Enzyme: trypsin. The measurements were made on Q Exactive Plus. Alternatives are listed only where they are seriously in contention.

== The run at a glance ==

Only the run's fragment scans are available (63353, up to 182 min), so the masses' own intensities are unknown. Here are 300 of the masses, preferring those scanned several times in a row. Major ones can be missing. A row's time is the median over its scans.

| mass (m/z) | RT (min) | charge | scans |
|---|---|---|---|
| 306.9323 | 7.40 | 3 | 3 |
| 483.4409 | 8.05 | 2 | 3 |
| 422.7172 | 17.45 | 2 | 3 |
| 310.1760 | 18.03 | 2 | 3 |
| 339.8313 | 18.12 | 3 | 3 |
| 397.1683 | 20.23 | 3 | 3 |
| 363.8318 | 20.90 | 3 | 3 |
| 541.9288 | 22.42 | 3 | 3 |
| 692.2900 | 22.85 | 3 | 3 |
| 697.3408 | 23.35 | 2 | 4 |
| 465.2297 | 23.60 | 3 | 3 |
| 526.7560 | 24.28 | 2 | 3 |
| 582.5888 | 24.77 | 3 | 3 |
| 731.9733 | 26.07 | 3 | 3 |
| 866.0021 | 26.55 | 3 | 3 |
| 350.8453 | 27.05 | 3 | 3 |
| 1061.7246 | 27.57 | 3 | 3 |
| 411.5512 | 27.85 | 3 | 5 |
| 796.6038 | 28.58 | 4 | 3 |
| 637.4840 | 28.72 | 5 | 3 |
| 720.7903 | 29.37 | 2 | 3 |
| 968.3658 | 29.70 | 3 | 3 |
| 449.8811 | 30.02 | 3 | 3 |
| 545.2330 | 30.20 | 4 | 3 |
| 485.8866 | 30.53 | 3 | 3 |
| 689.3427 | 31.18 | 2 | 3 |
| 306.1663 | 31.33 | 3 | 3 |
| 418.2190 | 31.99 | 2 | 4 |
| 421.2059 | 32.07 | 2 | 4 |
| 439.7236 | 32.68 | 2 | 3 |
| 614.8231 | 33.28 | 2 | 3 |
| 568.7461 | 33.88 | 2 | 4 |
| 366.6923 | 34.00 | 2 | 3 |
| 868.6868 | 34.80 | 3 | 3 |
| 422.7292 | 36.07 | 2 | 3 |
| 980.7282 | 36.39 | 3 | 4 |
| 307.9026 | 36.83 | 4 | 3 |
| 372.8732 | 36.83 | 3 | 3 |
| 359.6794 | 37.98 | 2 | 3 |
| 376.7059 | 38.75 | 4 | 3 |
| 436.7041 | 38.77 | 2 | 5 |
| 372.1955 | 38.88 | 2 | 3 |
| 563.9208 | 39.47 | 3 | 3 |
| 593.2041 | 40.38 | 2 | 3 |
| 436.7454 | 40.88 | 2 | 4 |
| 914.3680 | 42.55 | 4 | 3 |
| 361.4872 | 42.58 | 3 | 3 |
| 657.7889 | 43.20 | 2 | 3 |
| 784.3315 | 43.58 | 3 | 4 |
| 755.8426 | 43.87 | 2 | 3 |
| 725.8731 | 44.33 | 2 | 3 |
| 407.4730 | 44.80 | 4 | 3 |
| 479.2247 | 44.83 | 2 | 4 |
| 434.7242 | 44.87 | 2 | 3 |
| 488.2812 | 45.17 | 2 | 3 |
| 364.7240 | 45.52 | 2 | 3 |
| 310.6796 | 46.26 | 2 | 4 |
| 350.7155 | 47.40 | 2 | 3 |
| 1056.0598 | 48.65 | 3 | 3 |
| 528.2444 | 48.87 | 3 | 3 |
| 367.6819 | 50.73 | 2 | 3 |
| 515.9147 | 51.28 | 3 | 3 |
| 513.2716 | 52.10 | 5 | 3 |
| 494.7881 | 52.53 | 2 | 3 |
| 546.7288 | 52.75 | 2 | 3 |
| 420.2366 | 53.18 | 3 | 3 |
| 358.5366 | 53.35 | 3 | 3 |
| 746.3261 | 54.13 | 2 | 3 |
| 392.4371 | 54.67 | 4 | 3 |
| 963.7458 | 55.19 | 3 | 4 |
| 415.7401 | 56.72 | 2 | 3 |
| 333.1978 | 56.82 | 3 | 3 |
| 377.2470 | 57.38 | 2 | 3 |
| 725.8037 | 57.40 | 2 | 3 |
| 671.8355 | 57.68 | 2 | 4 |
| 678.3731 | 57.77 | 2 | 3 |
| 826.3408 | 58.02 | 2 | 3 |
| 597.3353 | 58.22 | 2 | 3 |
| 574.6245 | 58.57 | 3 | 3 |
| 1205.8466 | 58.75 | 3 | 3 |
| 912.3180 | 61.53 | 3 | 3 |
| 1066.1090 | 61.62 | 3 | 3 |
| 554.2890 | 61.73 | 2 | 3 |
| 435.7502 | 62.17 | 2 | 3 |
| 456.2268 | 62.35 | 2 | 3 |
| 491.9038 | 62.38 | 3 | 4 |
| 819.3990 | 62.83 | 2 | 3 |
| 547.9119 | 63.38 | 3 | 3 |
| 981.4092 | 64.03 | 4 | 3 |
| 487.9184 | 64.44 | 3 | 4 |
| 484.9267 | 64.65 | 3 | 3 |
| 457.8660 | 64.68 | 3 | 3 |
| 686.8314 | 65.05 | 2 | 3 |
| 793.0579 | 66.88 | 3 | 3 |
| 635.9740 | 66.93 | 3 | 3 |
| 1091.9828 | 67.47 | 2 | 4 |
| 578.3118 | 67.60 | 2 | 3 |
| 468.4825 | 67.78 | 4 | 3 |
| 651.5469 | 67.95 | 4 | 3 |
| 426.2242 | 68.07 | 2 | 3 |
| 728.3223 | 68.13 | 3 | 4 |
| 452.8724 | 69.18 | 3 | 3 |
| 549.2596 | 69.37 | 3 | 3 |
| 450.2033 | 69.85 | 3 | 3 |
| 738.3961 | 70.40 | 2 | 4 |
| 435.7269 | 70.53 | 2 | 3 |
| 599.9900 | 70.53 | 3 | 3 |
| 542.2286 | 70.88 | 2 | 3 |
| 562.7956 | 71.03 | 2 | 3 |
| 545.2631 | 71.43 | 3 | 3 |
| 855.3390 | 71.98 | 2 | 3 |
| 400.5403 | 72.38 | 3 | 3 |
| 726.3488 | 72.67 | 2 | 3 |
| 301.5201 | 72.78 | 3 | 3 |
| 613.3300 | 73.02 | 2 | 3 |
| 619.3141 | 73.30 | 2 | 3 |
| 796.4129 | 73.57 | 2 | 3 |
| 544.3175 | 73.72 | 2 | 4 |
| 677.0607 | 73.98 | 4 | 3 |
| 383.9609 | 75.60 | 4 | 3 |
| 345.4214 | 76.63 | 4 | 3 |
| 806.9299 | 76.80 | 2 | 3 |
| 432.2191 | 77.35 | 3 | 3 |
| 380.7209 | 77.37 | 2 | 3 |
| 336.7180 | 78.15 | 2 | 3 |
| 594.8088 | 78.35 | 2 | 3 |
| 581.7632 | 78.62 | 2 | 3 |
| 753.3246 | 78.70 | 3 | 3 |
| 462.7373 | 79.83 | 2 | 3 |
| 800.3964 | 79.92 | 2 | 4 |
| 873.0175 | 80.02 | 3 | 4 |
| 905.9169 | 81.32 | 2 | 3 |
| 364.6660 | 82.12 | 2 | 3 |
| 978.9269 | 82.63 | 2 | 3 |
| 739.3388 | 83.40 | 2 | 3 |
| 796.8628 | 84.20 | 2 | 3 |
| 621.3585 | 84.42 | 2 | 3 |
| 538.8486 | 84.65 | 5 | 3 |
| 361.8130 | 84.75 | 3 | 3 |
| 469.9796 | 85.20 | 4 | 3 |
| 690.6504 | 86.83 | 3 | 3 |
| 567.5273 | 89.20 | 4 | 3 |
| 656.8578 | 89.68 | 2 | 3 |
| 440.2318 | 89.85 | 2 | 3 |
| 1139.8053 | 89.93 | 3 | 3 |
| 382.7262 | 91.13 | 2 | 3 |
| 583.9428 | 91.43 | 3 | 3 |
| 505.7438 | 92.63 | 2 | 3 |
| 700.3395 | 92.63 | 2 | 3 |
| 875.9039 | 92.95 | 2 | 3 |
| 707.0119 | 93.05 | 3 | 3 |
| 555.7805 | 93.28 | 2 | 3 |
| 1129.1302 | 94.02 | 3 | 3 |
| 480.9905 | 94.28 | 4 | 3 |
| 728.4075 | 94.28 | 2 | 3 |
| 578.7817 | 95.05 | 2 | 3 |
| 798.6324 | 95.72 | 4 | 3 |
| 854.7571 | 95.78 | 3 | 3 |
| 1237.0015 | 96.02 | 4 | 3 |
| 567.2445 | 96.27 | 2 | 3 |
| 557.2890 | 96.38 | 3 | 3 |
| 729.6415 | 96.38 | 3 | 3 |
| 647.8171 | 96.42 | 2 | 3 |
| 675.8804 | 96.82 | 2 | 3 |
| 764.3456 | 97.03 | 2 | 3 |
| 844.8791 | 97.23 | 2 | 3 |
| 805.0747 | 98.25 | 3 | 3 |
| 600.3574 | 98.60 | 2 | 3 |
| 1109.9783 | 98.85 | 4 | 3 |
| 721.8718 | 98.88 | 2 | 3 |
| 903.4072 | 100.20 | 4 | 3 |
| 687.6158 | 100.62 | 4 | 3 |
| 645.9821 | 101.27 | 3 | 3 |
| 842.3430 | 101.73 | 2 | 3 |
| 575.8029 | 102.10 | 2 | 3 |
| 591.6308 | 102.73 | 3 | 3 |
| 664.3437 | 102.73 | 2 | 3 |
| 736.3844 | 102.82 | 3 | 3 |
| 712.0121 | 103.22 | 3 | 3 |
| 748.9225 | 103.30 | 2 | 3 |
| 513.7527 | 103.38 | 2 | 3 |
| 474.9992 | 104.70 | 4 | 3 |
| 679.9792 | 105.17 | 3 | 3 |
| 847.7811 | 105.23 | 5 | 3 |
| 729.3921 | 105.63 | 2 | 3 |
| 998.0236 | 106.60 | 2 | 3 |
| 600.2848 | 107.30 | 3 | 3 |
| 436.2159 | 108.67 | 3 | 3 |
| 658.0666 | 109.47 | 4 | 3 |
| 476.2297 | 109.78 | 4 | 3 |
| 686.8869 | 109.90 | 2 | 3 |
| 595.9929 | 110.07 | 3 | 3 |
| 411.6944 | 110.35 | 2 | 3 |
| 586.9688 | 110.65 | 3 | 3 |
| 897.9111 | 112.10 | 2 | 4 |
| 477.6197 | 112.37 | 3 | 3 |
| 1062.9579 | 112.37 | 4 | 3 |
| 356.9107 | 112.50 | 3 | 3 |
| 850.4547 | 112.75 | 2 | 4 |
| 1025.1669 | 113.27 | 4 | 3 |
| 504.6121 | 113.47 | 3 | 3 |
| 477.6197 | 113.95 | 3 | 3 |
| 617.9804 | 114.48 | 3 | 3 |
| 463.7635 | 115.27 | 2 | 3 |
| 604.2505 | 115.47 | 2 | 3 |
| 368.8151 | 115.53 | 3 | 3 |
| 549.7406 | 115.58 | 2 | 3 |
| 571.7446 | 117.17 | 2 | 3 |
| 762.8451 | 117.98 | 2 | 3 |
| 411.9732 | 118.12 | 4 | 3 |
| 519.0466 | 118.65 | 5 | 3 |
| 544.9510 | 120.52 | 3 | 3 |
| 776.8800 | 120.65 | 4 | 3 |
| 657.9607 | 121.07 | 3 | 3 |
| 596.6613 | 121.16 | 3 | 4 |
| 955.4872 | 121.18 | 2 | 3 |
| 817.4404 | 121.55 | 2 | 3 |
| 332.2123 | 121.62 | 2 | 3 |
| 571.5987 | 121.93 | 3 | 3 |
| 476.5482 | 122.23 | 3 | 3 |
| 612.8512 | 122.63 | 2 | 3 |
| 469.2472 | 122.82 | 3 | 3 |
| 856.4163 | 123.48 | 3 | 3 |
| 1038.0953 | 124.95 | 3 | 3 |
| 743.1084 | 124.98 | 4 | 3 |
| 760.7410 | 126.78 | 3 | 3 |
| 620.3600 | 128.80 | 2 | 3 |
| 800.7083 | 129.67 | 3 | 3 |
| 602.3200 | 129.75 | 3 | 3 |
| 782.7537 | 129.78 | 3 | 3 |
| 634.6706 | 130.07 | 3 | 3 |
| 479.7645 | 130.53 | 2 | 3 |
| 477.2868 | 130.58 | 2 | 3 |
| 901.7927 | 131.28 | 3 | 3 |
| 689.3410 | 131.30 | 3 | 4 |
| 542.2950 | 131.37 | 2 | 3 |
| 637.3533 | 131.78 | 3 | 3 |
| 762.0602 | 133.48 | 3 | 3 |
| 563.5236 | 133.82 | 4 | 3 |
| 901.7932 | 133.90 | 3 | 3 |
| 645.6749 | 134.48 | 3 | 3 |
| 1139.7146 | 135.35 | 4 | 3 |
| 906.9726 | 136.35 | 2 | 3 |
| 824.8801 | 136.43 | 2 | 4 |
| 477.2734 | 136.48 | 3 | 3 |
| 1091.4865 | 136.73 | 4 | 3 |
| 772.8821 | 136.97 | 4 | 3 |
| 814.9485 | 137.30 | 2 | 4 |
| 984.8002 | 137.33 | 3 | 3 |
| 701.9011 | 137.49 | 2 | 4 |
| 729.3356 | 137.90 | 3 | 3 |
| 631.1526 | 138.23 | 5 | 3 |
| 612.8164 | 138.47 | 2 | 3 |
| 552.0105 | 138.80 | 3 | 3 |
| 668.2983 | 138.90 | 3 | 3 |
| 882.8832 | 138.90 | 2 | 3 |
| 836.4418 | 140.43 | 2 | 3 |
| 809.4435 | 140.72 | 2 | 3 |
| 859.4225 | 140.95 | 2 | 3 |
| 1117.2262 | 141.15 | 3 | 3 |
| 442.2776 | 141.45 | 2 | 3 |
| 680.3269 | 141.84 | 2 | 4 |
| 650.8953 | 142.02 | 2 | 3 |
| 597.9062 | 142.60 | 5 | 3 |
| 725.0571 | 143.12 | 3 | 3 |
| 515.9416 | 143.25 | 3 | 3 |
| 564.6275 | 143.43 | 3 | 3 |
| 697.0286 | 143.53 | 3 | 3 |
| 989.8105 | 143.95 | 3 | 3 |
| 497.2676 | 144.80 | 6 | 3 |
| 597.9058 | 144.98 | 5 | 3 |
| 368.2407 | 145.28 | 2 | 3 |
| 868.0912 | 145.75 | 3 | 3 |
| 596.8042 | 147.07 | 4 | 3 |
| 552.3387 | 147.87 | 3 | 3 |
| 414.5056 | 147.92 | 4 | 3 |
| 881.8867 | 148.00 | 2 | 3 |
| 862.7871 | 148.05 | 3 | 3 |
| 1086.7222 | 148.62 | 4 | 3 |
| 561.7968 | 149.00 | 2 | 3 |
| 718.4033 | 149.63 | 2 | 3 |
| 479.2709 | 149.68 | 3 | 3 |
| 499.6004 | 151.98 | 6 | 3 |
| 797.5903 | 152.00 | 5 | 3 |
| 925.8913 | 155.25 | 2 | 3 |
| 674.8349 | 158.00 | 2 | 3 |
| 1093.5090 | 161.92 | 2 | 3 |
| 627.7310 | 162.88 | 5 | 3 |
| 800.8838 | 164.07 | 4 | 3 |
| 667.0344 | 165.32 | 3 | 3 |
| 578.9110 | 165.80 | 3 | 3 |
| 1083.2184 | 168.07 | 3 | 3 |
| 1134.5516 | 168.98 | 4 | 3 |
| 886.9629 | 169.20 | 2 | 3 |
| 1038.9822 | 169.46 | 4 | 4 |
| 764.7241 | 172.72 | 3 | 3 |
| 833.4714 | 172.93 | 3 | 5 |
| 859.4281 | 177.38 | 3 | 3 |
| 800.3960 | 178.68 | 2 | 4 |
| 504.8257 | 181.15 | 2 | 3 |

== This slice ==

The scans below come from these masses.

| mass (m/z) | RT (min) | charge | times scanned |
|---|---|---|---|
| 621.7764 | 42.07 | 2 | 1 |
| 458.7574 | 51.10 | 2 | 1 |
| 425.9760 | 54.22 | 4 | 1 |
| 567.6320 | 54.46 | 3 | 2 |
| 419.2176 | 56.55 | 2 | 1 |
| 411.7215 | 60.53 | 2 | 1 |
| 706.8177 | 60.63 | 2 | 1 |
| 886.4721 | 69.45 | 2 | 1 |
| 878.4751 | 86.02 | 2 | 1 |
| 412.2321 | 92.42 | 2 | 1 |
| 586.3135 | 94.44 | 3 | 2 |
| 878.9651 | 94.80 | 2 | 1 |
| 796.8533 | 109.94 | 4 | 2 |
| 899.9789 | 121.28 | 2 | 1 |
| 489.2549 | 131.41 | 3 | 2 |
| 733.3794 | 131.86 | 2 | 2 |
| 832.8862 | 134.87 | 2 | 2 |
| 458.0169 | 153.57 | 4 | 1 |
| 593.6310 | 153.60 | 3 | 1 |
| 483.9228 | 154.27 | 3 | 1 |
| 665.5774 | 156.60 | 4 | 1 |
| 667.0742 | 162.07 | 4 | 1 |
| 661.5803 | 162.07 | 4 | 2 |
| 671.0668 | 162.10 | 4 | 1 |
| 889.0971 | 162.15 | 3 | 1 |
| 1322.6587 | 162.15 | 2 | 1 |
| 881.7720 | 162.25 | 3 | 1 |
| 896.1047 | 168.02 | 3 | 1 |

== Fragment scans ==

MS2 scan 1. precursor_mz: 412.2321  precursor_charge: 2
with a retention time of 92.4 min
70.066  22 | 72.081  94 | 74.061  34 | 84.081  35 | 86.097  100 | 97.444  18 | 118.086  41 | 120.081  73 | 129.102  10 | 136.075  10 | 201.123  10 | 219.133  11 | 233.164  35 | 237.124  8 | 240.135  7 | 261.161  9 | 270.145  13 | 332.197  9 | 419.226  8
Assigned peaks: Imm-V at 72.081, Imm-T at 74.061, Imm-L/I at 86.097, y1+ at 118.086, Imm-F at 120.081, y2-H2O+ at 201.123, y2+ at 219.133, a2+ at 233.164, b2+ at 261.161, b3+ at 332.197, b4+ at 419.226
Assignment: FLASVSTV
Match probability: 0.50
Could also be: FIASVSTV (0.50)
The sequence fits with Ile and with Leu.

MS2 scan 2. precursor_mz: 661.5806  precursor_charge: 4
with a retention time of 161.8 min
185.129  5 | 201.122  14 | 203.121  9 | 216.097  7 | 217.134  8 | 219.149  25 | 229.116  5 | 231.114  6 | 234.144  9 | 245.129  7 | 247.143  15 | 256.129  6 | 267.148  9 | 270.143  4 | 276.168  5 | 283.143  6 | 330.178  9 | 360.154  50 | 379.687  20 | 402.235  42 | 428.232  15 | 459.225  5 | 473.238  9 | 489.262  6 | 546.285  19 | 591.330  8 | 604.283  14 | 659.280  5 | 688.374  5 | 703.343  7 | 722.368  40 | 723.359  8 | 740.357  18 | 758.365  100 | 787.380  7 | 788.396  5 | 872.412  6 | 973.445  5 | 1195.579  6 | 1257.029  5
Assigned peaks: int(VT) at 201.122, b3-H2O++ at 203.121, int(TN) at 216.097, int(PF-CO) at 217.134, int(VF-CO) at 219.149, int(DL) at 229.116, int(MV) at 231.114, y2+ at 234.144, int(PF) at 245.129, int(VF) at 247.143, int(SPA) at 256.129, a2+ at 267.148, int(FK) at 276.168, int(PFD) at 360.154, y8++ at 379.687, y4+ at 402.235, int(KPAM) at 428.232, int(DLMV) at 459.225, int(PFDL) at 473.238, y5+ at 489.262, y6+ at 546.285, b5+ at 591.330, int(PAMPFD) at 659.280, int(PFDLMV) at 703.343, b6+ at 722.368, y8-H2O+ at 740.357, y8+ at 758.365, y9+ at 872.412, y10+ at 973.445
Assignment: FFKPAMPFDLMVFVTNPDGSPASK
Match probability: 0.90

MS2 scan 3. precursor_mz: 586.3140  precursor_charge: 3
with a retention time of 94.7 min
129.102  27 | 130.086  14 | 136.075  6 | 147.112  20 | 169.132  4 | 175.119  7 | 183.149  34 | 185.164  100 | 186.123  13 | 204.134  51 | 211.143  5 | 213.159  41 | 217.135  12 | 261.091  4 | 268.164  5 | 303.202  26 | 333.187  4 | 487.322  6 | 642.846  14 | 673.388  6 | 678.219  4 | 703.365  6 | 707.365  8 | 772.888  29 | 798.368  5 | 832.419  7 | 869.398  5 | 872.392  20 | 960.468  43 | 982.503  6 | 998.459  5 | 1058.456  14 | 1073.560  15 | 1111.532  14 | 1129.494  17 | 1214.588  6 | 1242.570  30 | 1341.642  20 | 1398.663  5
Assigned peaks: y1-H2O+ at 129.102, y1-NH3+ at 130.086, y1+ at 147.112, a2+ at 185.164, y2-H2O+ at 186.123, y2+ at 204.134, b2+ at 213.159, int(ME) at 261.091, y3+ at 303.202, y5+ at 487.322, y13++ at 642.846, y7+ at 673.388, y14++ at 707.365, y15++ at 772.888, b13+ at 1341.642
Assignment: VLMEGVRPSN(deam)ADALVGK
Match probability: 0.90

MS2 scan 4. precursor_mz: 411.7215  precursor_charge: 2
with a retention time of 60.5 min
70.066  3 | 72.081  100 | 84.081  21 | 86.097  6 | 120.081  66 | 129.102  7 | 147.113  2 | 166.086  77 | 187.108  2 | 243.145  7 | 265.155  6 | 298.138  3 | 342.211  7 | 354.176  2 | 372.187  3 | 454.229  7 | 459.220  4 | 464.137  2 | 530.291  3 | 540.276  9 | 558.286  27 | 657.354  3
Assigned peaks: Imm-V at 72.081, Imm-K-NH3 at 84.081, Imm-F at 120.081, y1+ at 166.086, int(SV) at 187.108, b2+ at 243.145, y2+ at 265.155, b3-H2O+ at 354.176, b3+ at 372.187, b4+ at 459.220, a5+ at 530.291, b5-H2O+ at 540.276, b5+ at 558.286, b6+ at 657.354
Assignment: NKESVVF
Match probability: 0.98

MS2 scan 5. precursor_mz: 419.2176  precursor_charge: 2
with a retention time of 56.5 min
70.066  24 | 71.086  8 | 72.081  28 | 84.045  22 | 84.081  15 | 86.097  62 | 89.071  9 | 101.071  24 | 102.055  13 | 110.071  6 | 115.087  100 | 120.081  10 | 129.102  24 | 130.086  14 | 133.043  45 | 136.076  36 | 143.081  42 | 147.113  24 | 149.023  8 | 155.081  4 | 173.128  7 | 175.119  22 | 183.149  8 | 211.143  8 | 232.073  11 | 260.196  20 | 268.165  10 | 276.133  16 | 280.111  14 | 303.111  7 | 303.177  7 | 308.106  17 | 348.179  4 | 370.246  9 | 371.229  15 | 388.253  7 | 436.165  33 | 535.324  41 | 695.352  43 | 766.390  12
Assigned peaks: Imm-Q-NH3 at 84.045, Imm-K-NH3 at 84.081, Imm-L/I at 86.097, Imm-Q at 101.071, a2+ at 115.087, Imm-F at 120.081, y1-H2O+ at 129.102, y1-NH3+ at 130.086, Imm-C(cam) at 133.043, b2+ at 143.081, y1+ at 147.113, int(AC(cam)) at 232.073, y2+ at 260.196, y4++ at 268.165, int(FQ) at 276.133, int(C(cam)F-CO) at 280.111, b3+ at 303.111, int(C(cam)F) at 308.106, y5++ at 348.179, y3-H2O+ at 370.246, y3-NH3+ at 371.229, y3+ at 388.253, int(C(cam)FQ) at 436.165, y4+ at 535.324, y5+ at 695.352, y6+ at 766.390
Assignment: AAC(cam)FQLK
Match probability: 0.99

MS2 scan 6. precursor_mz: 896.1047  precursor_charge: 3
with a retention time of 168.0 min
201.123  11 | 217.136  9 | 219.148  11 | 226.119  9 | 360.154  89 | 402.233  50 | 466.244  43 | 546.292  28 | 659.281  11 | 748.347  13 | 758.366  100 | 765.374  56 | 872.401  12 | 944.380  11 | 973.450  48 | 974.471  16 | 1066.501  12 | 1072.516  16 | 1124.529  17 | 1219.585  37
Assigned peaks: int(VT) at 201.123, int(PFD) at 360.154, y4+ at 402.233, b3+ at 466.244, y6+ at 546.292, int(PAMPFD) at 659.281, b6-NH3+ at 748.347, y8+ at 758.366, b6+ at 765.374, y9+ at 872.401, y10+ at 973.450, y11+ at 1072.516, b9+ at 1124.529, y12+ at 1219.585
Assignment: (carb)-FFKPAMPFDLMVFVTNPDGSPASK
Match probability: 0.40
Could also be: another sequence or form (0.60)

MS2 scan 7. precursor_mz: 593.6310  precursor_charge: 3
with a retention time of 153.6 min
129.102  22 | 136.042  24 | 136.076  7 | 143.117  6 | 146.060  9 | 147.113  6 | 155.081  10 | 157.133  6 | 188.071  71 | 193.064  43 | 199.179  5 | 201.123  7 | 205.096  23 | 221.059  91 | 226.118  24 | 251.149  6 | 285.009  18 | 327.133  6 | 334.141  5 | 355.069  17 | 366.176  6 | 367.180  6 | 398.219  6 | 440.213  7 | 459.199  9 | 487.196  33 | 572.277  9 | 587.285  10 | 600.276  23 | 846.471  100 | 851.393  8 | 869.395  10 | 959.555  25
Assigned peaks: nothing assigned
Assignment: no peptide assigned

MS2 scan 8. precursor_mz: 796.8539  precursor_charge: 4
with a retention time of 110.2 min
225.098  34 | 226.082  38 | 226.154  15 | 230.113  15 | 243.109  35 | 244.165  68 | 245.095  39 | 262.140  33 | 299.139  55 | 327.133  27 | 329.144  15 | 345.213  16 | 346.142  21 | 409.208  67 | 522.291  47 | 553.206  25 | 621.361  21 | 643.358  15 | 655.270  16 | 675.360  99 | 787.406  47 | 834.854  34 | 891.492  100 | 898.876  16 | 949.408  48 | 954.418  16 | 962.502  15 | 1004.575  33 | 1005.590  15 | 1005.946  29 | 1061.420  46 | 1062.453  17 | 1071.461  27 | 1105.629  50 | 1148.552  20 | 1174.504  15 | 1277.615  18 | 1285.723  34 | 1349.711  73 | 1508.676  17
Assigned peaks: nothing assigned
Assignment: not identified

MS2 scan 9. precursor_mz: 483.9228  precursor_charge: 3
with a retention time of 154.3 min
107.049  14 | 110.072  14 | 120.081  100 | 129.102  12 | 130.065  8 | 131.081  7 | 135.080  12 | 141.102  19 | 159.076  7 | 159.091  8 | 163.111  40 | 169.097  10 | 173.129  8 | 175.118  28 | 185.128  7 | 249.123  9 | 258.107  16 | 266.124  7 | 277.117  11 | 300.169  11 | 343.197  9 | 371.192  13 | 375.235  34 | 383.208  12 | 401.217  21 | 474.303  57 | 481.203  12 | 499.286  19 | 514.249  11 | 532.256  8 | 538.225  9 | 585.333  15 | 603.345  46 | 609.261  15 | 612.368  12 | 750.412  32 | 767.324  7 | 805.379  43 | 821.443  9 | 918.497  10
Assigned peaks: Imm-F at 120.081, int(PA-CO) at 141.102, Imm-W at 159.091, int(PA) at 169.097, y1+ at 175.118, int(FE-CO) at 249.123, int(FE) at 277.117, b2+ at 300.169, y3+ at 375.235, b3-H2O+ at 383.208, b3+ at 401.217, y4+ at 474.303, b4-H2O+ at 514.249, b4+ at 532.256, y5-H2O+ at 585.333, y5+ at 603.345, y6+ at 750.412, y7+ at 821.443, y8+ at 918.497
Assignment: LWTMPAFEVSLR
Match probability: 0.99

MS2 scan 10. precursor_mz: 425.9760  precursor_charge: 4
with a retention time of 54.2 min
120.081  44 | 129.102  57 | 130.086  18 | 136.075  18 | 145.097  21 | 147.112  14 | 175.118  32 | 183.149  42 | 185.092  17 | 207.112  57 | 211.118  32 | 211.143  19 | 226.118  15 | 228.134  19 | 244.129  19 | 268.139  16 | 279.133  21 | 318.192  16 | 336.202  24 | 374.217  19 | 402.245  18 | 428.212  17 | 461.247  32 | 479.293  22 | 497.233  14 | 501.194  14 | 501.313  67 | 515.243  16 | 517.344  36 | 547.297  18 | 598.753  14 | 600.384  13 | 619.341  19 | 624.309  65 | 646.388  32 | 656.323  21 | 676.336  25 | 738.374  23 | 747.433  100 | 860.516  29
Assigned peaks: y1-H2O+ at 129.102, y1-NH3+ at 130.086, y1+ at 147.112, b2-H2O+ at 226.118, b2+ at 244.129, y6++ at 374.217, b4+ at 428.212, y8++ at 479.293, b5-H2O+ at 497.233, int(PSSND) at 501.194, b5+ at 515.243, y4+ at 517.344, y5+ at 646.388, y6+ at 747.433, y7+ at 860.516
Assignment: KDPSSNDPLTETIRK
Match probability: 0.99

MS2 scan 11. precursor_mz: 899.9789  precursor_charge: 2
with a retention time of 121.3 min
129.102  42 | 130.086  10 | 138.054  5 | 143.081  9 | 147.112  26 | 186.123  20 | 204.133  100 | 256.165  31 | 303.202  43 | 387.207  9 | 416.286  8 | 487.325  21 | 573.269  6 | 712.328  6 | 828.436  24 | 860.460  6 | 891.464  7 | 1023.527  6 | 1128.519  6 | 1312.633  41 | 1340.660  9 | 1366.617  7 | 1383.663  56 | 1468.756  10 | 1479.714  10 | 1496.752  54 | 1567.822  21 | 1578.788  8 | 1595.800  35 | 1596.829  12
Relative to scan 3, this peptide measures about 42.02 Da heavier. Shared peaks include that scan's y1+, y2+, y3+ and y5+. Moved by the same mass: that scan's b13+ to 1383.663.
Assigned peaks: y1-H2O+ at 129.102, y1-NH3+ at 130.086, b1+ at 143.081, y1+ at 147.112, y2-H2O+ at 186.123, y2+ at 204.133, b2+ at 256.165, y3+ at 303.202, b3+ at 387.207, y4+ at 416.286, y5+ at 487.325, b5+ at 573.269, b7+ at 828.436, p-NH3++ at 891.464, b12+ at 1312.633, b13+ at 1383.663, a14+ at 1468.756, b14-NH3+ at 1479.714, b14+ at 1496.752, a15+ at 1567.822, b15-NH3+ at 1578.788, b15+ at 1595.800
Assignment: (carb)-VLMEGVRPSNADALVGK
Match probability: 0.85
Could also be: another sequence or form (0.15)

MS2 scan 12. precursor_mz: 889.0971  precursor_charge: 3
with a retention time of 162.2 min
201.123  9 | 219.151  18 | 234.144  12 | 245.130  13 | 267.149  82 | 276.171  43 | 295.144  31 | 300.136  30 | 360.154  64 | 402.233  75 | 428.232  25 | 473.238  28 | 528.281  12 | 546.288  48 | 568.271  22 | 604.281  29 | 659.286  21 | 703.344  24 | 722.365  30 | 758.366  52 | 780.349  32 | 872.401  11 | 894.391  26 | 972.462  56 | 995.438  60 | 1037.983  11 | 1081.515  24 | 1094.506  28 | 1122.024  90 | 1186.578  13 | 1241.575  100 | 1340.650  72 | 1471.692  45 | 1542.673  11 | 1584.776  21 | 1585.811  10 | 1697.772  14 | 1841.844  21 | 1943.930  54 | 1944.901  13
Relative to scan 2, this peptide measures about 21.98 Da heavier. Recurring here: that scan's b6+, y2+, y4+ and y6+. Moved by the same mass: scan 2's y8+ to 780.349, y9+ to 894.391, y10+ to 995.438.
Assigned peaks: int(VT) at 201.123, y2+ at 234.144, int(PF) at 245.130, a2+ at 267.149, int(FK) at 276.171, b2+ at 295.144, int(PAM) at 300.136, int(PFD) at 360.154, y4+ at 402.233, int(KPAM) at 428.232, int(PFDL) at 473.238, y6-H2O+ at 528.281, y6+ at 546.288, int(PFDLM) at 604.281, int(PAMPFD) at 659.286, int(PFDLMV) at 703.344, b6+ at 722.365, y8+ at 780.349, y9+ at 894.391, y18++ at 972.462, y10+ at 995.438, y19++ at 1037.983, b9+ at 1081.515, y11+ at 1094.506, y21++ at 1122.024, y12+ at 1241.575, y13+ at 1340.650, y14+ at 1471.692, y15+ at 1584.776, y18+ at 1943.930
Assignment: FFKPAMPFDLMVFVTNPDGSPASK, carrying a sodium ion in place of a proton (+21.982 Da) at an undetermined site
Match probability: 0.90

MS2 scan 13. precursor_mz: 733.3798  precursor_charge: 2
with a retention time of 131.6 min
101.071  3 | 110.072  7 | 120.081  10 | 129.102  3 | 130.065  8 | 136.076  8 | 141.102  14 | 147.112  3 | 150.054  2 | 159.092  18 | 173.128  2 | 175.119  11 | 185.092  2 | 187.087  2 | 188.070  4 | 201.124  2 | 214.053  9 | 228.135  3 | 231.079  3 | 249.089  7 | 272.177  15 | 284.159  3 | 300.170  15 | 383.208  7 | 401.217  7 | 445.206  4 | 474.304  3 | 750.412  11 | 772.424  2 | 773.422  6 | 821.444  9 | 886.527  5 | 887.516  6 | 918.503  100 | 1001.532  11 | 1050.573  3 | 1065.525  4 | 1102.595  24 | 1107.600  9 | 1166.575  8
Against scan 9, the neutral mass is about 16.00 Da heavier. The peaks in common include that scan's b2+, b3+, y1+, y4+, y6+, y7+ and y8+.
Assigned peaks: Imm-F at 120.081, Imm-W at 159.092, int(SL-CO) at 173.128, y1+ at 175.119, int(SL) at 201.124, int(TM(ox)-H2O) at 231.079, int(TM(ox)) at 249.089, a2+ at 272.177, b2+ at 300.170, b3-H2O+ at 383.208, b3+ at 401.217, int(PAFE) at 445.206, y4+ at 474.304, y6+ at 750.412, y7+ at 821.444, y8+ at 918.503, y9-CH4SO+ at 1001.532, y9+ at 1065.525, y10+ at 1166.575
Assignment: LWTM(ox)PAFEVSLR
Match probability: 0.99

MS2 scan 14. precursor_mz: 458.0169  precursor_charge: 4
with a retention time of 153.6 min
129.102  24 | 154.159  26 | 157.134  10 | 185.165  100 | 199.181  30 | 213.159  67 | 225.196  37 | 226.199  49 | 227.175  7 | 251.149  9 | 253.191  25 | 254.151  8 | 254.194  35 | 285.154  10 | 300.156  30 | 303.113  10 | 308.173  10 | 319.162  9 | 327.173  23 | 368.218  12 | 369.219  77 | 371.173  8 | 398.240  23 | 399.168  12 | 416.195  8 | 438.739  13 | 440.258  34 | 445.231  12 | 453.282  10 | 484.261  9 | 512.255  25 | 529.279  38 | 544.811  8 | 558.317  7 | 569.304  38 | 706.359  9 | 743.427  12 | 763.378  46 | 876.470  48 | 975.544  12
Assigned peaks: a2+ at 199.181, b2+ at 227.175, y5++ at 285.154, int(GNM) at 303.113, int(LGH) at 308.173, y3+ at 319.162, b4+ at 398.240, int(LGNM) at 416.195, y8++ at 438.739, int(LGHH) at 445.231, b5-NH3+ at 512.255, b5+ at 529.279, y10++ at 544.811, y5+ at 569.304, y6+ at 706.359, y7+ at 763.378, y8+ at 876.470, y9+ at 975.544
Assignment: LLGNMIVIVLGHHLGKD
Match probability: 0.99

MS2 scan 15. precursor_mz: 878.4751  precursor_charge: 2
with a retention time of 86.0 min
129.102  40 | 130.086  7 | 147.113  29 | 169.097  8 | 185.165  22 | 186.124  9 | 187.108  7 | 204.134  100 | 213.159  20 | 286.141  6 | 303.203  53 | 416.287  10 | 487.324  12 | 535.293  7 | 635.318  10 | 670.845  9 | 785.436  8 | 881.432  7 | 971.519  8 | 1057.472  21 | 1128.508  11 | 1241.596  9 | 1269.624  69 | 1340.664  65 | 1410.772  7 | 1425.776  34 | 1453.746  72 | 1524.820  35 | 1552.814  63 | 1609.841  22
Relative to scan 3, the neutral mass is about 0.98 Da lighter. Recurring here: scan 3's b2+, y1+, y2+, y3+ and y5+. Moved by the same mass: scan 3's b13+ to 1340.664.
Assigned peaks: y1-H2O+ at 129.102, y1-NH3+ at 130.086, y1+ at 147.113, a2+ at 185.165, y2-H2O+ at 186.124, y2-NH3+ at 187.108, y2+ at 204.134, b2+ at 213.159, int(EGV) at 286.141, y3+ at 303.203, y4+ at 416.287, y5+ at 487.324, b12++ at 635.318, b7+ at 785.436, y10+ at 971.519, b12+ at 1269.624, b13+ at 1340.664, b14+ at 1453.746, a15+ at 1524.820, b15+ at 1552.814, b16+ at 1609.841
Assignment: VLMEGVRPSNADALVGK
Match probability: 0.90

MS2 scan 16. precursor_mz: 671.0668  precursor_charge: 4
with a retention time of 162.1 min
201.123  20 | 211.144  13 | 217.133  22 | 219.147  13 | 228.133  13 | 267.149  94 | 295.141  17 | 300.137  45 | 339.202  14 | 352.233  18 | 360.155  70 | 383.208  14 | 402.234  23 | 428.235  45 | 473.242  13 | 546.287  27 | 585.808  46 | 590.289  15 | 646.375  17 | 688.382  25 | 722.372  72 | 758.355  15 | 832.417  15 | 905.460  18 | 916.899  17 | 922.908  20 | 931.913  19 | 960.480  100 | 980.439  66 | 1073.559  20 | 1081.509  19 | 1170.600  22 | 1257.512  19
Assigned peaks: a2+ at 267.149, b2+ at 295.141, int(PAM) at 300.137, y4+ at 402.234, y6+ at 546.287, b6+ at 722.372, y8+ at 758.355, y17-H2O++ at 922.908, y17++ at 931.913, y18++ at 980.439, y20++ at 1081.509
Assignment: FFKPAMPFDLMVFVTNPDGSPASK + a potassium ion in place of a proton (+37.956 Da) (site open)
Match probability: 0.40
Could also be: another sequence or form (0.60)

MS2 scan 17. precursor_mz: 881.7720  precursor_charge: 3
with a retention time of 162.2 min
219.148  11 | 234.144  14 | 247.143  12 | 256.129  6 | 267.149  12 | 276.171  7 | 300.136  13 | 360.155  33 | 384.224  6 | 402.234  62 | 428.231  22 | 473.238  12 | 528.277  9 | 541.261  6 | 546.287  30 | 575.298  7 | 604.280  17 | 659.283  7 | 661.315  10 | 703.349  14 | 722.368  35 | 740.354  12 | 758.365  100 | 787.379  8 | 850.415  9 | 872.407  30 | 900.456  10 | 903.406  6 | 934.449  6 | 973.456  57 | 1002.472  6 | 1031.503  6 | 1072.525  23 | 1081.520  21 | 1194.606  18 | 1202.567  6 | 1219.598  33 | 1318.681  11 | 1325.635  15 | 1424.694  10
Same neutral mass as scan 2, at another charge and at about the same time. The peaks in common include scan 2's b6+, y2+, y4+, y6+, y8+, y9+ and y10+.
Assigned peaks: int(VF-CO) at 219.148, y2+ at 234.144, int(VF) at 247.143, int(SPA) at 256.129, a2+ at 267.149, int(FK) at 276.171, int(PAM) at 300.136, int(PFD) at 360.155, y4-H2O+ at 384.224, y4+ at 402.234, int(KPAM) at 428.231, int(PFDL) at 473.238, y6-H2O+ at 528.277, b9++ at 541.261, y6+ at 546.287, int(PFDLM) at 604.280, int(PAMPFD) at 659.283, y7+ at 661.315, int(PFDLMV) at 703.349, b6+ at 722.368, y8-H2O+ at 740.354, y8+ at 758.365, y9+ at 872.407, y10+ at 973.456, y11+ at 1072.525, b9+ at 1081.520, b10+ at 1194.606, y12-NH3+ at 1202.567, y12+ at 1219.598, b11+ at 1325.635
Assignment: FFKPAMPFDLMVFVTNPDGSPASK
Match probability: 0.99

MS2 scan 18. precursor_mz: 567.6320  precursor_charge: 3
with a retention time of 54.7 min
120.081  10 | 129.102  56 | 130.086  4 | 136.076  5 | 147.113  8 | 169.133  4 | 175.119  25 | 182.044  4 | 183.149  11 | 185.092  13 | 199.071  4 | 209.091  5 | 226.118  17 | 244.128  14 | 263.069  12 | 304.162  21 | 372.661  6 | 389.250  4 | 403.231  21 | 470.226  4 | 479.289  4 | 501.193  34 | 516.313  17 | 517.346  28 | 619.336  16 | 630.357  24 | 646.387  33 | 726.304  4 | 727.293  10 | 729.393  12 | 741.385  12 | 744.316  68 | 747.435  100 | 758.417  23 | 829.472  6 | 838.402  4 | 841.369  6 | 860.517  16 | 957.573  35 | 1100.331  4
Same neutral mass as scan 10, in a different charge state. The peaks in common include scan 10's b2+, y1+, y4+, y5+, y6+, y7+ and y8++.
Assigned peaks: y1-H2O+ at 129.102, y1-NH3+ at 130.086, y1+ at 147.113, int(PS) at 185.092, b2-H2O+ at 226.118, b2+ at 244.128, b7++ at 372.661, y8++ at 479.289, int(PSSND) at 501.193, y4+ at 517.346, y5+ at 646.387, b7-H2O+ at 726.304, b7-NH3+ at 727.293, b7+ at 744.316, y6+ at 747.435, b8+ at 841.369, y7+ at 860.517, y8+ at 957.573
Assignment: KDPSSNDPLTETIRK
Match probability: 0.99

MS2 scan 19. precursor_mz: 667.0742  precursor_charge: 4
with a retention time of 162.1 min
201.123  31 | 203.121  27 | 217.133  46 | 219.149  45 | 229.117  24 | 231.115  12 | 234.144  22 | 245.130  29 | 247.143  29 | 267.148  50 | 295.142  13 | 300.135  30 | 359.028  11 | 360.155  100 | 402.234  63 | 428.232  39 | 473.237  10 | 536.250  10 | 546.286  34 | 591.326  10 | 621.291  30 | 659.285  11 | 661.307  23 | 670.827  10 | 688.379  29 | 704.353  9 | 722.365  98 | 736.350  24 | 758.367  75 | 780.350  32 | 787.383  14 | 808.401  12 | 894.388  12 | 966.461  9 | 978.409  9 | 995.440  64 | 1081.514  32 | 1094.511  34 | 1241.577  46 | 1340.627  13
The same neutral mass as scan 12, at another charge and at about the same time. The peaks in common include scan 12's y4+, y6+, y8+, y9+, y10+, y11+, y12+ and y13+.
Assigned peaks: int(VT) at 201.123, b3-H2O++ at 203.121, int(PF-CO) at 217.133, int(VF-CO) at 219.149, int(DL) at 229.117, int(MV) at 231.115, y2+ at 234.144, int(PF) at 245.130, int(VF) at 247.143, a2+ at 267.148, b2+ at 295.142, int(PAM) at 300.135, int(PFD) at 360.155, y4+ at 402.234, int(KPAM) at 428.232, int(PFDL) at 473.237, y6+ at 546.286, b5+ at 591.326, y12++ at 621.291, int(PAMPFD) at 659.285, y13++ at 670.827, b6-H2O+ at 704.353, b6+ at 722.365, y14++ at 736.350, y8+ at 780.350, y9+ at 894.388, y10-NH3+ at 978.409, y10+ at 995.440, b9+ at 1081.514, y11+ at 1094.511, y12+ at 1241.577, y13+ at 1340.627
Assignment: FFKPAMPFDLMVFVTNPDGSPASK, carrying a sodium ion in place of a proton (+21.982 Da) at an undetermined site
Match probability: 0.90

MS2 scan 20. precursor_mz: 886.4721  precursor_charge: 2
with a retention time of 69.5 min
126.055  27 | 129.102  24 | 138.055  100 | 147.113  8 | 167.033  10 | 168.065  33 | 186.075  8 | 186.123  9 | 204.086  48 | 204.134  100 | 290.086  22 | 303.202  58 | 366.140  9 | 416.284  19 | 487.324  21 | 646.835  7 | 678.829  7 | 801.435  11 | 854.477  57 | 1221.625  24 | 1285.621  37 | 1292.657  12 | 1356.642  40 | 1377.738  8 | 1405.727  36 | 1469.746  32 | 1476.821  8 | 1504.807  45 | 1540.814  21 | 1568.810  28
Compared with scan 15, the neutral mass is about 15.99 Da heavier. The peaks in common include scan 15's y1+, y2+, y3+, y4+ and y5+. Shifted by that mass: that scan's b7+ to 801.435, b12+ to 1285.621, b13+ to 1356.642, b14+ to 1469.746, b15+ to 1568.810.
Assigned peaks: y1-H2O+ at 129.102, y1+ at 147.113, y2-H2O+ at 186.123, y2+ at 204.134, y3+ at 303.202, y4+ at 416.284, y5+ at 487.324, b13++ at 678.829, b7+ at 801.435, p-CH4SO++ at 854.477, b12-CH4SO+ at 1221.625, b12+ at 1285.621, b13-CH4SO+ at 1292.657, b13+ at 1356.642, b14+ at 1469.746, b15-CH4SO+ at 1504.807, a15+ at 1540.814, b15+ at 1568.810
Assignment: VLM(ox)EGVRPSNADALVGK
Match probability: 0.90

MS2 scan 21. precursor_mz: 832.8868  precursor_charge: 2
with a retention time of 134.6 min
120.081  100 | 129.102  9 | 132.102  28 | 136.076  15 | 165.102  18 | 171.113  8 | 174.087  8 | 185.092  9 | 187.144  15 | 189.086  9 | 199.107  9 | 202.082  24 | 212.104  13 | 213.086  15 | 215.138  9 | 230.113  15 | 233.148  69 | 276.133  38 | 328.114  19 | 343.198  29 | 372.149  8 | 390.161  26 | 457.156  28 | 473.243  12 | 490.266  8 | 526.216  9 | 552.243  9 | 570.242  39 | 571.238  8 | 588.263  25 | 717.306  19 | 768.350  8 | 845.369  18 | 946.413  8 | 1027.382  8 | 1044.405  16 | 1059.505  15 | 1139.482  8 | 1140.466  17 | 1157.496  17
Assigned peaks: Imm-F at 120.081, y1+ at 132.102, int(PT-CO) at 171.113, int(SN-CO) at 174.087, int(SP) at 185.092, b2+ at 189.086, int(PT) at 199.107, int(SN) at 202.082, int(QT-H2O) at 212.104, int(PD) at 213.086, y2-H2O+ at 215.138, int(QT) at 230.113, y2+ at 233.148, int(FQ) at 276.133, int(PDD) at 328.114, y3-H2O+ at 343.198, b4-H2O+ at 372.149, b4+ at 390.161, int(PDDE) at 457.156, y4-H2O+ at 490.266, int(PTPDD) at 526.216, b6-H2O+ at 570.242, b6-NH3+ at 571.238, b6+ at 588.263, int(PDDELF) at 717.306, b10-NH3+ at 1027.382, b10+ at 1044.405, y9-H2O+ at 1059.505, b11-H2O+ at 1139.482, b11-NH3+ at 1140.466, b11+ at 1157.496
Assignment: TSNSPTPDDELFQTL
Match probability: 0.99

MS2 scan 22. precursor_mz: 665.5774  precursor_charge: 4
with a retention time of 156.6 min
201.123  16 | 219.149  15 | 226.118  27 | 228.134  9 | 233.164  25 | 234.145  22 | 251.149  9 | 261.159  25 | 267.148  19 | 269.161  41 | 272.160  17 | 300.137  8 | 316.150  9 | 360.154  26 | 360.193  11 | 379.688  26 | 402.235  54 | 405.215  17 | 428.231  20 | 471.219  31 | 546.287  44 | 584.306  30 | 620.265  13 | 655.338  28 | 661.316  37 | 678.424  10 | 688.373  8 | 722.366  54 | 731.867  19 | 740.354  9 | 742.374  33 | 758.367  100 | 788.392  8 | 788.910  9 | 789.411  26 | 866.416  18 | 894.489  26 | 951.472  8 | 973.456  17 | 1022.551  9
Compared with scan 17, the neutral mass is about 15.99 Da heavier. The peaks in common include that scan's b6+, y2+, y4+, y6+, y7+, y8+ and y10+.
Assigned peaks: int(VT) at 201.123, y2+ at 234.145, a2+ at 267.148, int(PAM) at 300.137, int(PFD) at 360.154, int(LM(ox)V) at 360.193, y8++ at 379.688, y4+ at 402.235, int(KPAM) at 428.231, y6+ at 546.287, y7+ at 661.316, b6+ at 722.366, y8-H2O+ at 740.354, y8+ at 758.367, b16++ at 951.472, y10+ at 973.456
Assignment: FFKPAMPFDLM(ox)VFVTNPDGSPASK
Match probability: 0.85
Could also be: another sequence or form (0.15)

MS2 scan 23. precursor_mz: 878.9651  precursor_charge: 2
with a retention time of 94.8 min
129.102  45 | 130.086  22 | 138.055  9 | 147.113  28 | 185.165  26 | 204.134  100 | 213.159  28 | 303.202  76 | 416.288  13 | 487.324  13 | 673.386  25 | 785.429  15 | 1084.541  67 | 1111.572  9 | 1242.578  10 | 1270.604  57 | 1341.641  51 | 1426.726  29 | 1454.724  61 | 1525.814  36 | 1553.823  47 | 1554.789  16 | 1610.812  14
The same neutral mass as scan 3, at another charge and at about the same time. The peaks in common include that scan's b2+, b13+, y1+, y2+, y3+, y5+ and y7+.
Assigned peaks: y1-H2O+ at 129.102, y1-NH3+ at 130.086, y1+ at 147.113, a2+ at 185.165, y2+ at 204.134, b2+ at 213.159, y3+ at 303.202, y4+ at 416.288, y5+ at 487.324, y7+ at 673.386, b7+ at 785.429, b10+ at 1084.541, y11-NH3+ at 1111.572, b12+ at 1270.604, b13+ at 1341.641, a14+ at 1426.726, b14+ at 1454.724, b16+ at 1610.812
Assignment: VLMEGVRPSN(deam)ADALVGK
Match probability: 0.99

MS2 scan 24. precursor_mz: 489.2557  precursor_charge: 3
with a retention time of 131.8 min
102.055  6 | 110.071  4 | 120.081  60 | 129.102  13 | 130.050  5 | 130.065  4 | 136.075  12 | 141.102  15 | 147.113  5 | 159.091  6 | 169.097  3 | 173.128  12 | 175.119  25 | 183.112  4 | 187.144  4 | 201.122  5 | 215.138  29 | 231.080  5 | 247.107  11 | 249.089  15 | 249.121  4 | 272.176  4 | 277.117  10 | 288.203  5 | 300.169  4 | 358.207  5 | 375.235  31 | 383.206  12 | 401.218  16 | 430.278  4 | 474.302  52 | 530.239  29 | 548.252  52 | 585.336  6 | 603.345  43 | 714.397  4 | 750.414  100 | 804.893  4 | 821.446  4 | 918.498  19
The same neutral mass as scan 13, at another charge and at about the same time. The peaks in common include that scan's b2+, b3+, y1+, y4+, y6+, y7+ and y8+.
Assigned peaks: Imm-E at 102.055, Imm-F at 120.081, int(PA-CO) at 141.102, Imm-W at 159.091, int(PA) at 169.097, int(SL-CO) at 173.128, y1+ at 175.119, int(SL-H2O) at 183.112, int(SL) at 201.122, int(TM(ox)-H2O) at 231.080, int(TM(ox)) at 249.089, int(FE-CO) at 249.121, a2+ at 272.176, int(FE) at 277.117, y2+ at 288.203, b2+ at 300.169, y3-NH3+ at 358.207, y3+ at 375.235, b3-H2O+ at 383.206, b3+ at 401.218, y4+ at 474.302, b4-H2O+ at 530.239, b4+ at 548.252, y5-H2O+ at 585.336, y5+ at 603.345, y6+ at 750.414, y7+ at 821.446, y8+ at 918.498
Assignment: LWTM(ox)PAFEVSLR
Match probability: 0.99

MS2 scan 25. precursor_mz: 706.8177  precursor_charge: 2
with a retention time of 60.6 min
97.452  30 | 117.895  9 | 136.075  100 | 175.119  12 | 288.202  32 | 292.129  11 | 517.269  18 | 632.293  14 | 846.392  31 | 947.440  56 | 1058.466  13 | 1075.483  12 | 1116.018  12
Assigned peaks: Imm-Y at 136.075, y1+ at 175.119, y2+ at 288.202, int(YQ) at 292.129, y4+ at 517.269, y5+ at 632.293, y7+ at 846.392, y8+ at 947.440, y9-NH3+ at 1058.466, y9+ at 1075.483
Assignment: SSYQTDVDNDLR
Match probability: 0.99

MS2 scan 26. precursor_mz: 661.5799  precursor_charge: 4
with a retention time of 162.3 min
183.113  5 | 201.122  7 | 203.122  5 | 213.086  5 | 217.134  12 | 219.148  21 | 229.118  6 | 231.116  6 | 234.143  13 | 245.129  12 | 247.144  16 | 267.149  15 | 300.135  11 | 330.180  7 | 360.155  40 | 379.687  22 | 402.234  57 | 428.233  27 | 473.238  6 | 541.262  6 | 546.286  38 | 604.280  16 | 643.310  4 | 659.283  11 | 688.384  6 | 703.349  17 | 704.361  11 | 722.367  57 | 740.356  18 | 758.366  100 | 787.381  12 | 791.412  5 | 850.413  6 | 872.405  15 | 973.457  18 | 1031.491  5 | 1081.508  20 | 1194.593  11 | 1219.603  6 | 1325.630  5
The same precursor as scan 2. Shared peaks include that scan's b6+, y2+, y4+, y6+, y8+, y8++, y9+ and y10+.
Assigned peaks: int(VT-H2O) at 183.113, int(VT) at 201.122, b3-H2O++ at 203.122, int(PD) at 213.086, int(PF-CO) at 217.134, int(VF-CO) at 219.148, int(DL) at 229.118, int(MV) at 231.116, y2+ at 234.143, int(PF) at 245.129, int(VF) at 247.144, a2+ at 267.149, int(PAM) at 300.135, int(PFD) at 360.155, y8++ at 379.687, y4+ at 402.234, int(KPAM) at 428.233, int(PFDL) at 473.238, b9++ at 541.262, y6+ at 546.286, int(PFDLM) at 604.280, y7-H2O+ at 643.310, int(PAMPFD) at 659.283, int(PFDLMV) at 703.349, b6-H2O+ at 704.361, b6+ at 722.367, y8-H2O+ at 740.356, y8+ at 758.366, y9+ at 872.405, y10+ at 973.457, b9+ at 1081.508, b10+ at 1194.593, y12+ at 1219.603, b11+ at 1325.630
Assignment: FFKPAMPFDLMVFVTNPDGSPASK
Match probability: 0.90

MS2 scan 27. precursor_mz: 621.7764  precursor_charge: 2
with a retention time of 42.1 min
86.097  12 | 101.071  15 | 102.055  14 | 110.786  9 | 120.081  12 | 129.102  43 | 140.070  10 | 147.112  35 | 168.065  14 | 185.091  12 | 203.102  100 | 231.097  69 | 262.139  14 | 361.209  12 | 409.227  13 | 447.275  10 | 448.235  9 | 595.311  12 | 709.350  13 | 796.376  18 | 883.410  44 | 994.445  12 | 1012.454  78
Assigned peaks: Imm-E at 102.055, Imm-F at 120.081, y1-H2O+ at 129.102, y1+ at 147.112, a2+ at 203.102, b2+ at 231.097, y2+ at 262.139, y3+ at 361.209, y4+ at 448.235, y5+ at 595.311, y6+ at 709.350, y7+ at 796.376, y8+ at 883.410, y9-H2O+ at 994.445, y9+ at 1012.454
Assignment: TEESSNFSVDK
Match probability: 0.99

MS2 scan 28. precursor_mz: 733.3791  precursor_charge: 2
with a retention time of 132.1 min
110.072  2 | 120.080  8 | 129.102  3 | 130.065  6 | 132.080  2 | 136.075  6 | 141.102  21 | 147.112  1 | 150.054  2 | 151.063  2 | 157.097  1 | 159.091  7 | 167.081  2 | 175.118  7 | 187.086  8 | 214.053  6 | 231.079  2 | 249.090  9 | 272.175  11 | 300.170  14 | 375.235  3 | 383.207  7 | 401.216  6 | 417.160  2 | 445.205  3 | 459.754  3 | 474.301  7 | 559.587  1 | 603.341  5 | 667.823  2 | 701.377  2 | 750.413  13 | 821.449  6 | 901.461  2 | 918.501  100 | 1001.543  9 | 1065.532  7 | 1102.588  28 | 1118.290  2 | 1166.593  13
The same precursor as scan 13. Recurring here: that scan's b3+, y1+, y4+, y6+, y7+, y8+, y9+ and y10+.
Assigned peaks: Imm-F at 120.080, Imm-W at 159.091, y1+ at 175.118, int(TM(ox)-H2O) at 231.079, int(TM(ox)) at 249.090, a2+ at 272.175, b2+ at 300.170, y3+ at 375.235, b3-H2O+ at 383.207, b3+ at 401.216, int(PAFE) at 445.205, y8++ at 459.754, y4+ at 474.301, y5+ at 603.341, y11-H2O++ at 667.823, p-CH4SO++ at 701.377, y6+ at 750.413, y7+ at 821.449, y8+ at 918.501, y9-CH4SO+ at 1001.543, y9+ at 1065.532, y10-CH4SO+ at 1102.588, y10+ at 1166.593
Assignment: LWTM(ox)PAFEVSLR
Match probability: 0.99

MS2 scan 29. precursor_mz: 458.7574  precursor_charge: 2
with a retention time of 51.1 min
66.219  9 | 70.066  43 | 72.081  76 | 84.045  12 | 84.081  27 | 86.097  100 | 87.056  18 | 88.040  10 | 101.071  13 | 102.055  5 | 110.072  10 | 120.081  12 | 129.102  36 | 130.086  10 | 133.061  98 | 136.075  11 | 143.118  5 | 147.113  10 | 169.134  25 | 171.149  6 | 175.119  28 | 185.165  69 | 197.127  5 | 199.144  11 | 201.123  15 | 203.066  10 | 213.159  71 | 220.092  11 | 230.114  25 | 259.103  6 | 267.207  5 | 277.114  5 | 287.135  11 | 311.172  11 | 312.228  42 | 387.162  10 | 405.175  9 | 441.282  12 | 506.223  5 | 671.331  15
Assigned peaks: Imm-V at 72.081, Imm-Q-NH3 at 84.045, Imm-L/I at 86.097, Imm-N at 87.056, Imm-Q at 101.071, y1+ at 133.061, int(VV-CO) at 171.149, a2+ at 185.165, int(VV) at 199.144, int(VT) at 201.123, y2-NH3+ at 203.066, b2+ at 213.159, y2+ at 220.092, int(TQ) at 230.114, y3-H2O+ at 259.103, y3+ at 277.114, int(TQG) at 287.135, b3+ at 312.228, y4-H2O+ at 387.162, y4+ at 405.175, y5+ at 506.223
Assignment: VLVVTQGSN
Match probability: 0.99

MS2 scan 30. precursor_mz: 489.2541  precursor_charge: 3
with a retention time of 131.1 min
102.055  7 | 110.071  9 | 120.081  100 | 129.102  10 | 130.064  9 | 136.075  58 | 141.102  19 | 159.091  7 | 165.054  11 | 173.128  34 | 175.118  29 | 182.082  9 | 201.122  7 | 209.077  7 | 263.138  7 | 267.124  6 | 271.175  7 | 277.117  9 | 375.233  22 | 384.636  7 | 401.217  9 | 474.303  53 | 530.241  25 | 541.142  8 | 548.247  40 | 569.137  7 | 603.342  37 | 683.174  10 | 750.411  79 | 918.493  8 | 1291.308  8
The same neutral mass as scan 28, in a different charge state. Recurring here: that scan's b3+, y1+, y3+, y4+, y5+, y6+ and y8+.
Assigned peaks: Imm-E at 102.055, Imm-F at 120.081, Imm-W at 159.091, int(SL-CO) at 173.128, y1+ at 175.118, int(SL) at 201.122, y2-NH3+ at 271.175, int(FE) at 277.117, y3+ at 375.233, b3+ at 401.217, y4+ at 474.303, b4-H2O+ at 530.241, b4+ at 548.247, y5+ at 603.342, y6+ at 750.411, y8+ at 918.493
Assignment: LWTM(ox)PAFEVSLR
Match probability: 0.95
Could also be: LW(ox)TMPAFEVSLR (0.05)
Localization is not certain.

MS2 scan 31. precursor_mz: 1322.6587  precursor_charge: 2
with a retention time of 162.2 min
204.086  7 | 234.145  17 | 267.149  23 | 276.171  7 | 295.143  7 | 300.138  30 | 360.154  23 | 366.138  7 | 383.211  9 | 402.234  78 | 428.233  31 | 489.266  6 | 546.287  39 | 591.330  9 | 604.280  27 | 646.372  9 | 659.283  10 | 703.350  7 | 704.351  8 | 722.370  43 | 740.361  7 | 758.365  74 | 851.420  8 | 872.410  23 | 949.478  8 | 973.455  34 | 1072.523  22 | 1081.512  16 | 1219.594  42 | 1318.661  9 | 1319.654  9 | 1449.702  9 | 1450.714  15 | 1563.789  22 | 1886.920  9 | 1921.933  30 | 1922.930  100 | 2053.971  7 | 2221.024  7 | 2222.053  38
Assigned peaks: y2+ at 234.145, a2+ at 267.149, int(FK) at 276.171, b2+ at 295.143, int(PAM) at 300.138, int(PFD) at 360.154, y4+ at 402.234, int(KPAM) at 428.233, y5+ at 489.266, y6+ at 546.287, b5+ at 591.330, int(PFDLM) at 604.280, int(PAMPFD) at 659.283, int(PFDLMV) at 703.350, b6-H2O+ at 704.351, b6+ at 722.370, y8-H2O+ at 740.361, y8+ at 758.365, y9+ at 872.410, y10+ at 973.455, y11+ at 1072.523, b9+ at 1081.512, y12+ at 1219.594, y13+ at 1318.661, y13+ 13C at 1319.654, y14+ at 1449.702, y14+ 13C at 1450.714, y18+ at 1921.933, y18+ 13C at 1922.930
Assignment: FFKPAMPFDLMVFVTNPDGSPASK isolated at M+1
Match probability: 0.99

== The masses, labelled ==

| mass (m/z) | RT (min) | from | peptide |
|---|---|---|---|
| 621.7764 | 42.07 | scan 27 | TEESSNFSVDK |
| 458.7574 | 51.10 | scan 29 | VLVVTQGSN |
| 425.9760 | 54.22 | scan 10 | KDPSSNDPLTETIRK |
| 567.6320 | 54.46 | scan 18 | KDPSSNDPLTETIRK |
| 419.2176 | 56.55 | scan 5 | AAC(cam)FQLK |
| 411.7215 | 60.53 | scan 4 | NKESVVF |
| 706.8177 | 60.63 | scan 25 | SSYQTDVDNDLR |
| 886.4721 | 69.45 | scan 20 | VLM(ox)EGVRPSNADALVGK |
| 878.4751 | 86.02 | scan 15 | VLMEGVRPSNADALVGK |
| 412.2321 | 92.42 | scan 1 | FLASVSTV (I or L uncertain) |
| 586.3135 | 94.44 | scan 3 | VLMEGVRPSN(deam)ADALVGK |
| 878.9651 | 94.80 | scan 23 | VLMEGVRPSN(deam)ADALVGK |
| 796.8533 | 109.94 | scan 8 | unassigned |
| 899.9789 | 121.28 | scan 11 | (carb)-VLMEGVRPSNADALVGK |
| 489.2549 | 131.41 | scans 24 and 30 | LWTM(ox)PAFEVSLR |
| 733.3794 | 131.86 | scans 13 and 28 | LWTM(ox)PAFEVSLR |
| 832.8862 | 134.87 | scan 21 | TSNSPTPDDELFQTL |
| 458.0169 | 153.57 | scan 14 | LLGNMIVIVLGHHLGKD |
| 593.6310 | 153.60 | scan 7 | unassigned |
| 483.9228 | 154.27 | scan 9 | LWTMPAFEVSLR |
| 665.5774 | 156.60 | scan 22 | FFKPAMPFDLM(ox)VFVTNPDGSPASK |
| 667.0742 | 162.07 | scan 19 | FFKPAMPFDLMVFVTNPDGSPASK plus a sodium ion in place of a proton (+21.982 Da), site not determined |
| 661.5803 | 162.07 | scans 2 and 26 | FFKPAMPFDLMVFVTNPDGSPASK |
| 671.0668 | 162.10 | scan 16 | FFKPAMPFDLMVFVTNPDGSPASK + a potassium ion in place of a proton (+37.956 Da) (site open) (only a guess) |
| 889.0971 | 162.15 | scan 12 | FFKPAMPFDLMVFVTNPDGSPASK, carrying a sodium ion in place of a proton (+21.982 Da) at an undetermined site |
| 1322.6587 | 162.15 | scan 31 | FFKPAMPFDLMVFVTNPDGSPASK isolated at M+1 |
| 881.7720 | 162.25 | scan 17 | FFKPAMPFDLMVFVTNPDGSPASK |
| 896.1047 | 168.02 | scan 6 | (carb)-FFKPAMPFDLMVFVTNPDGSPASK (only a guess) |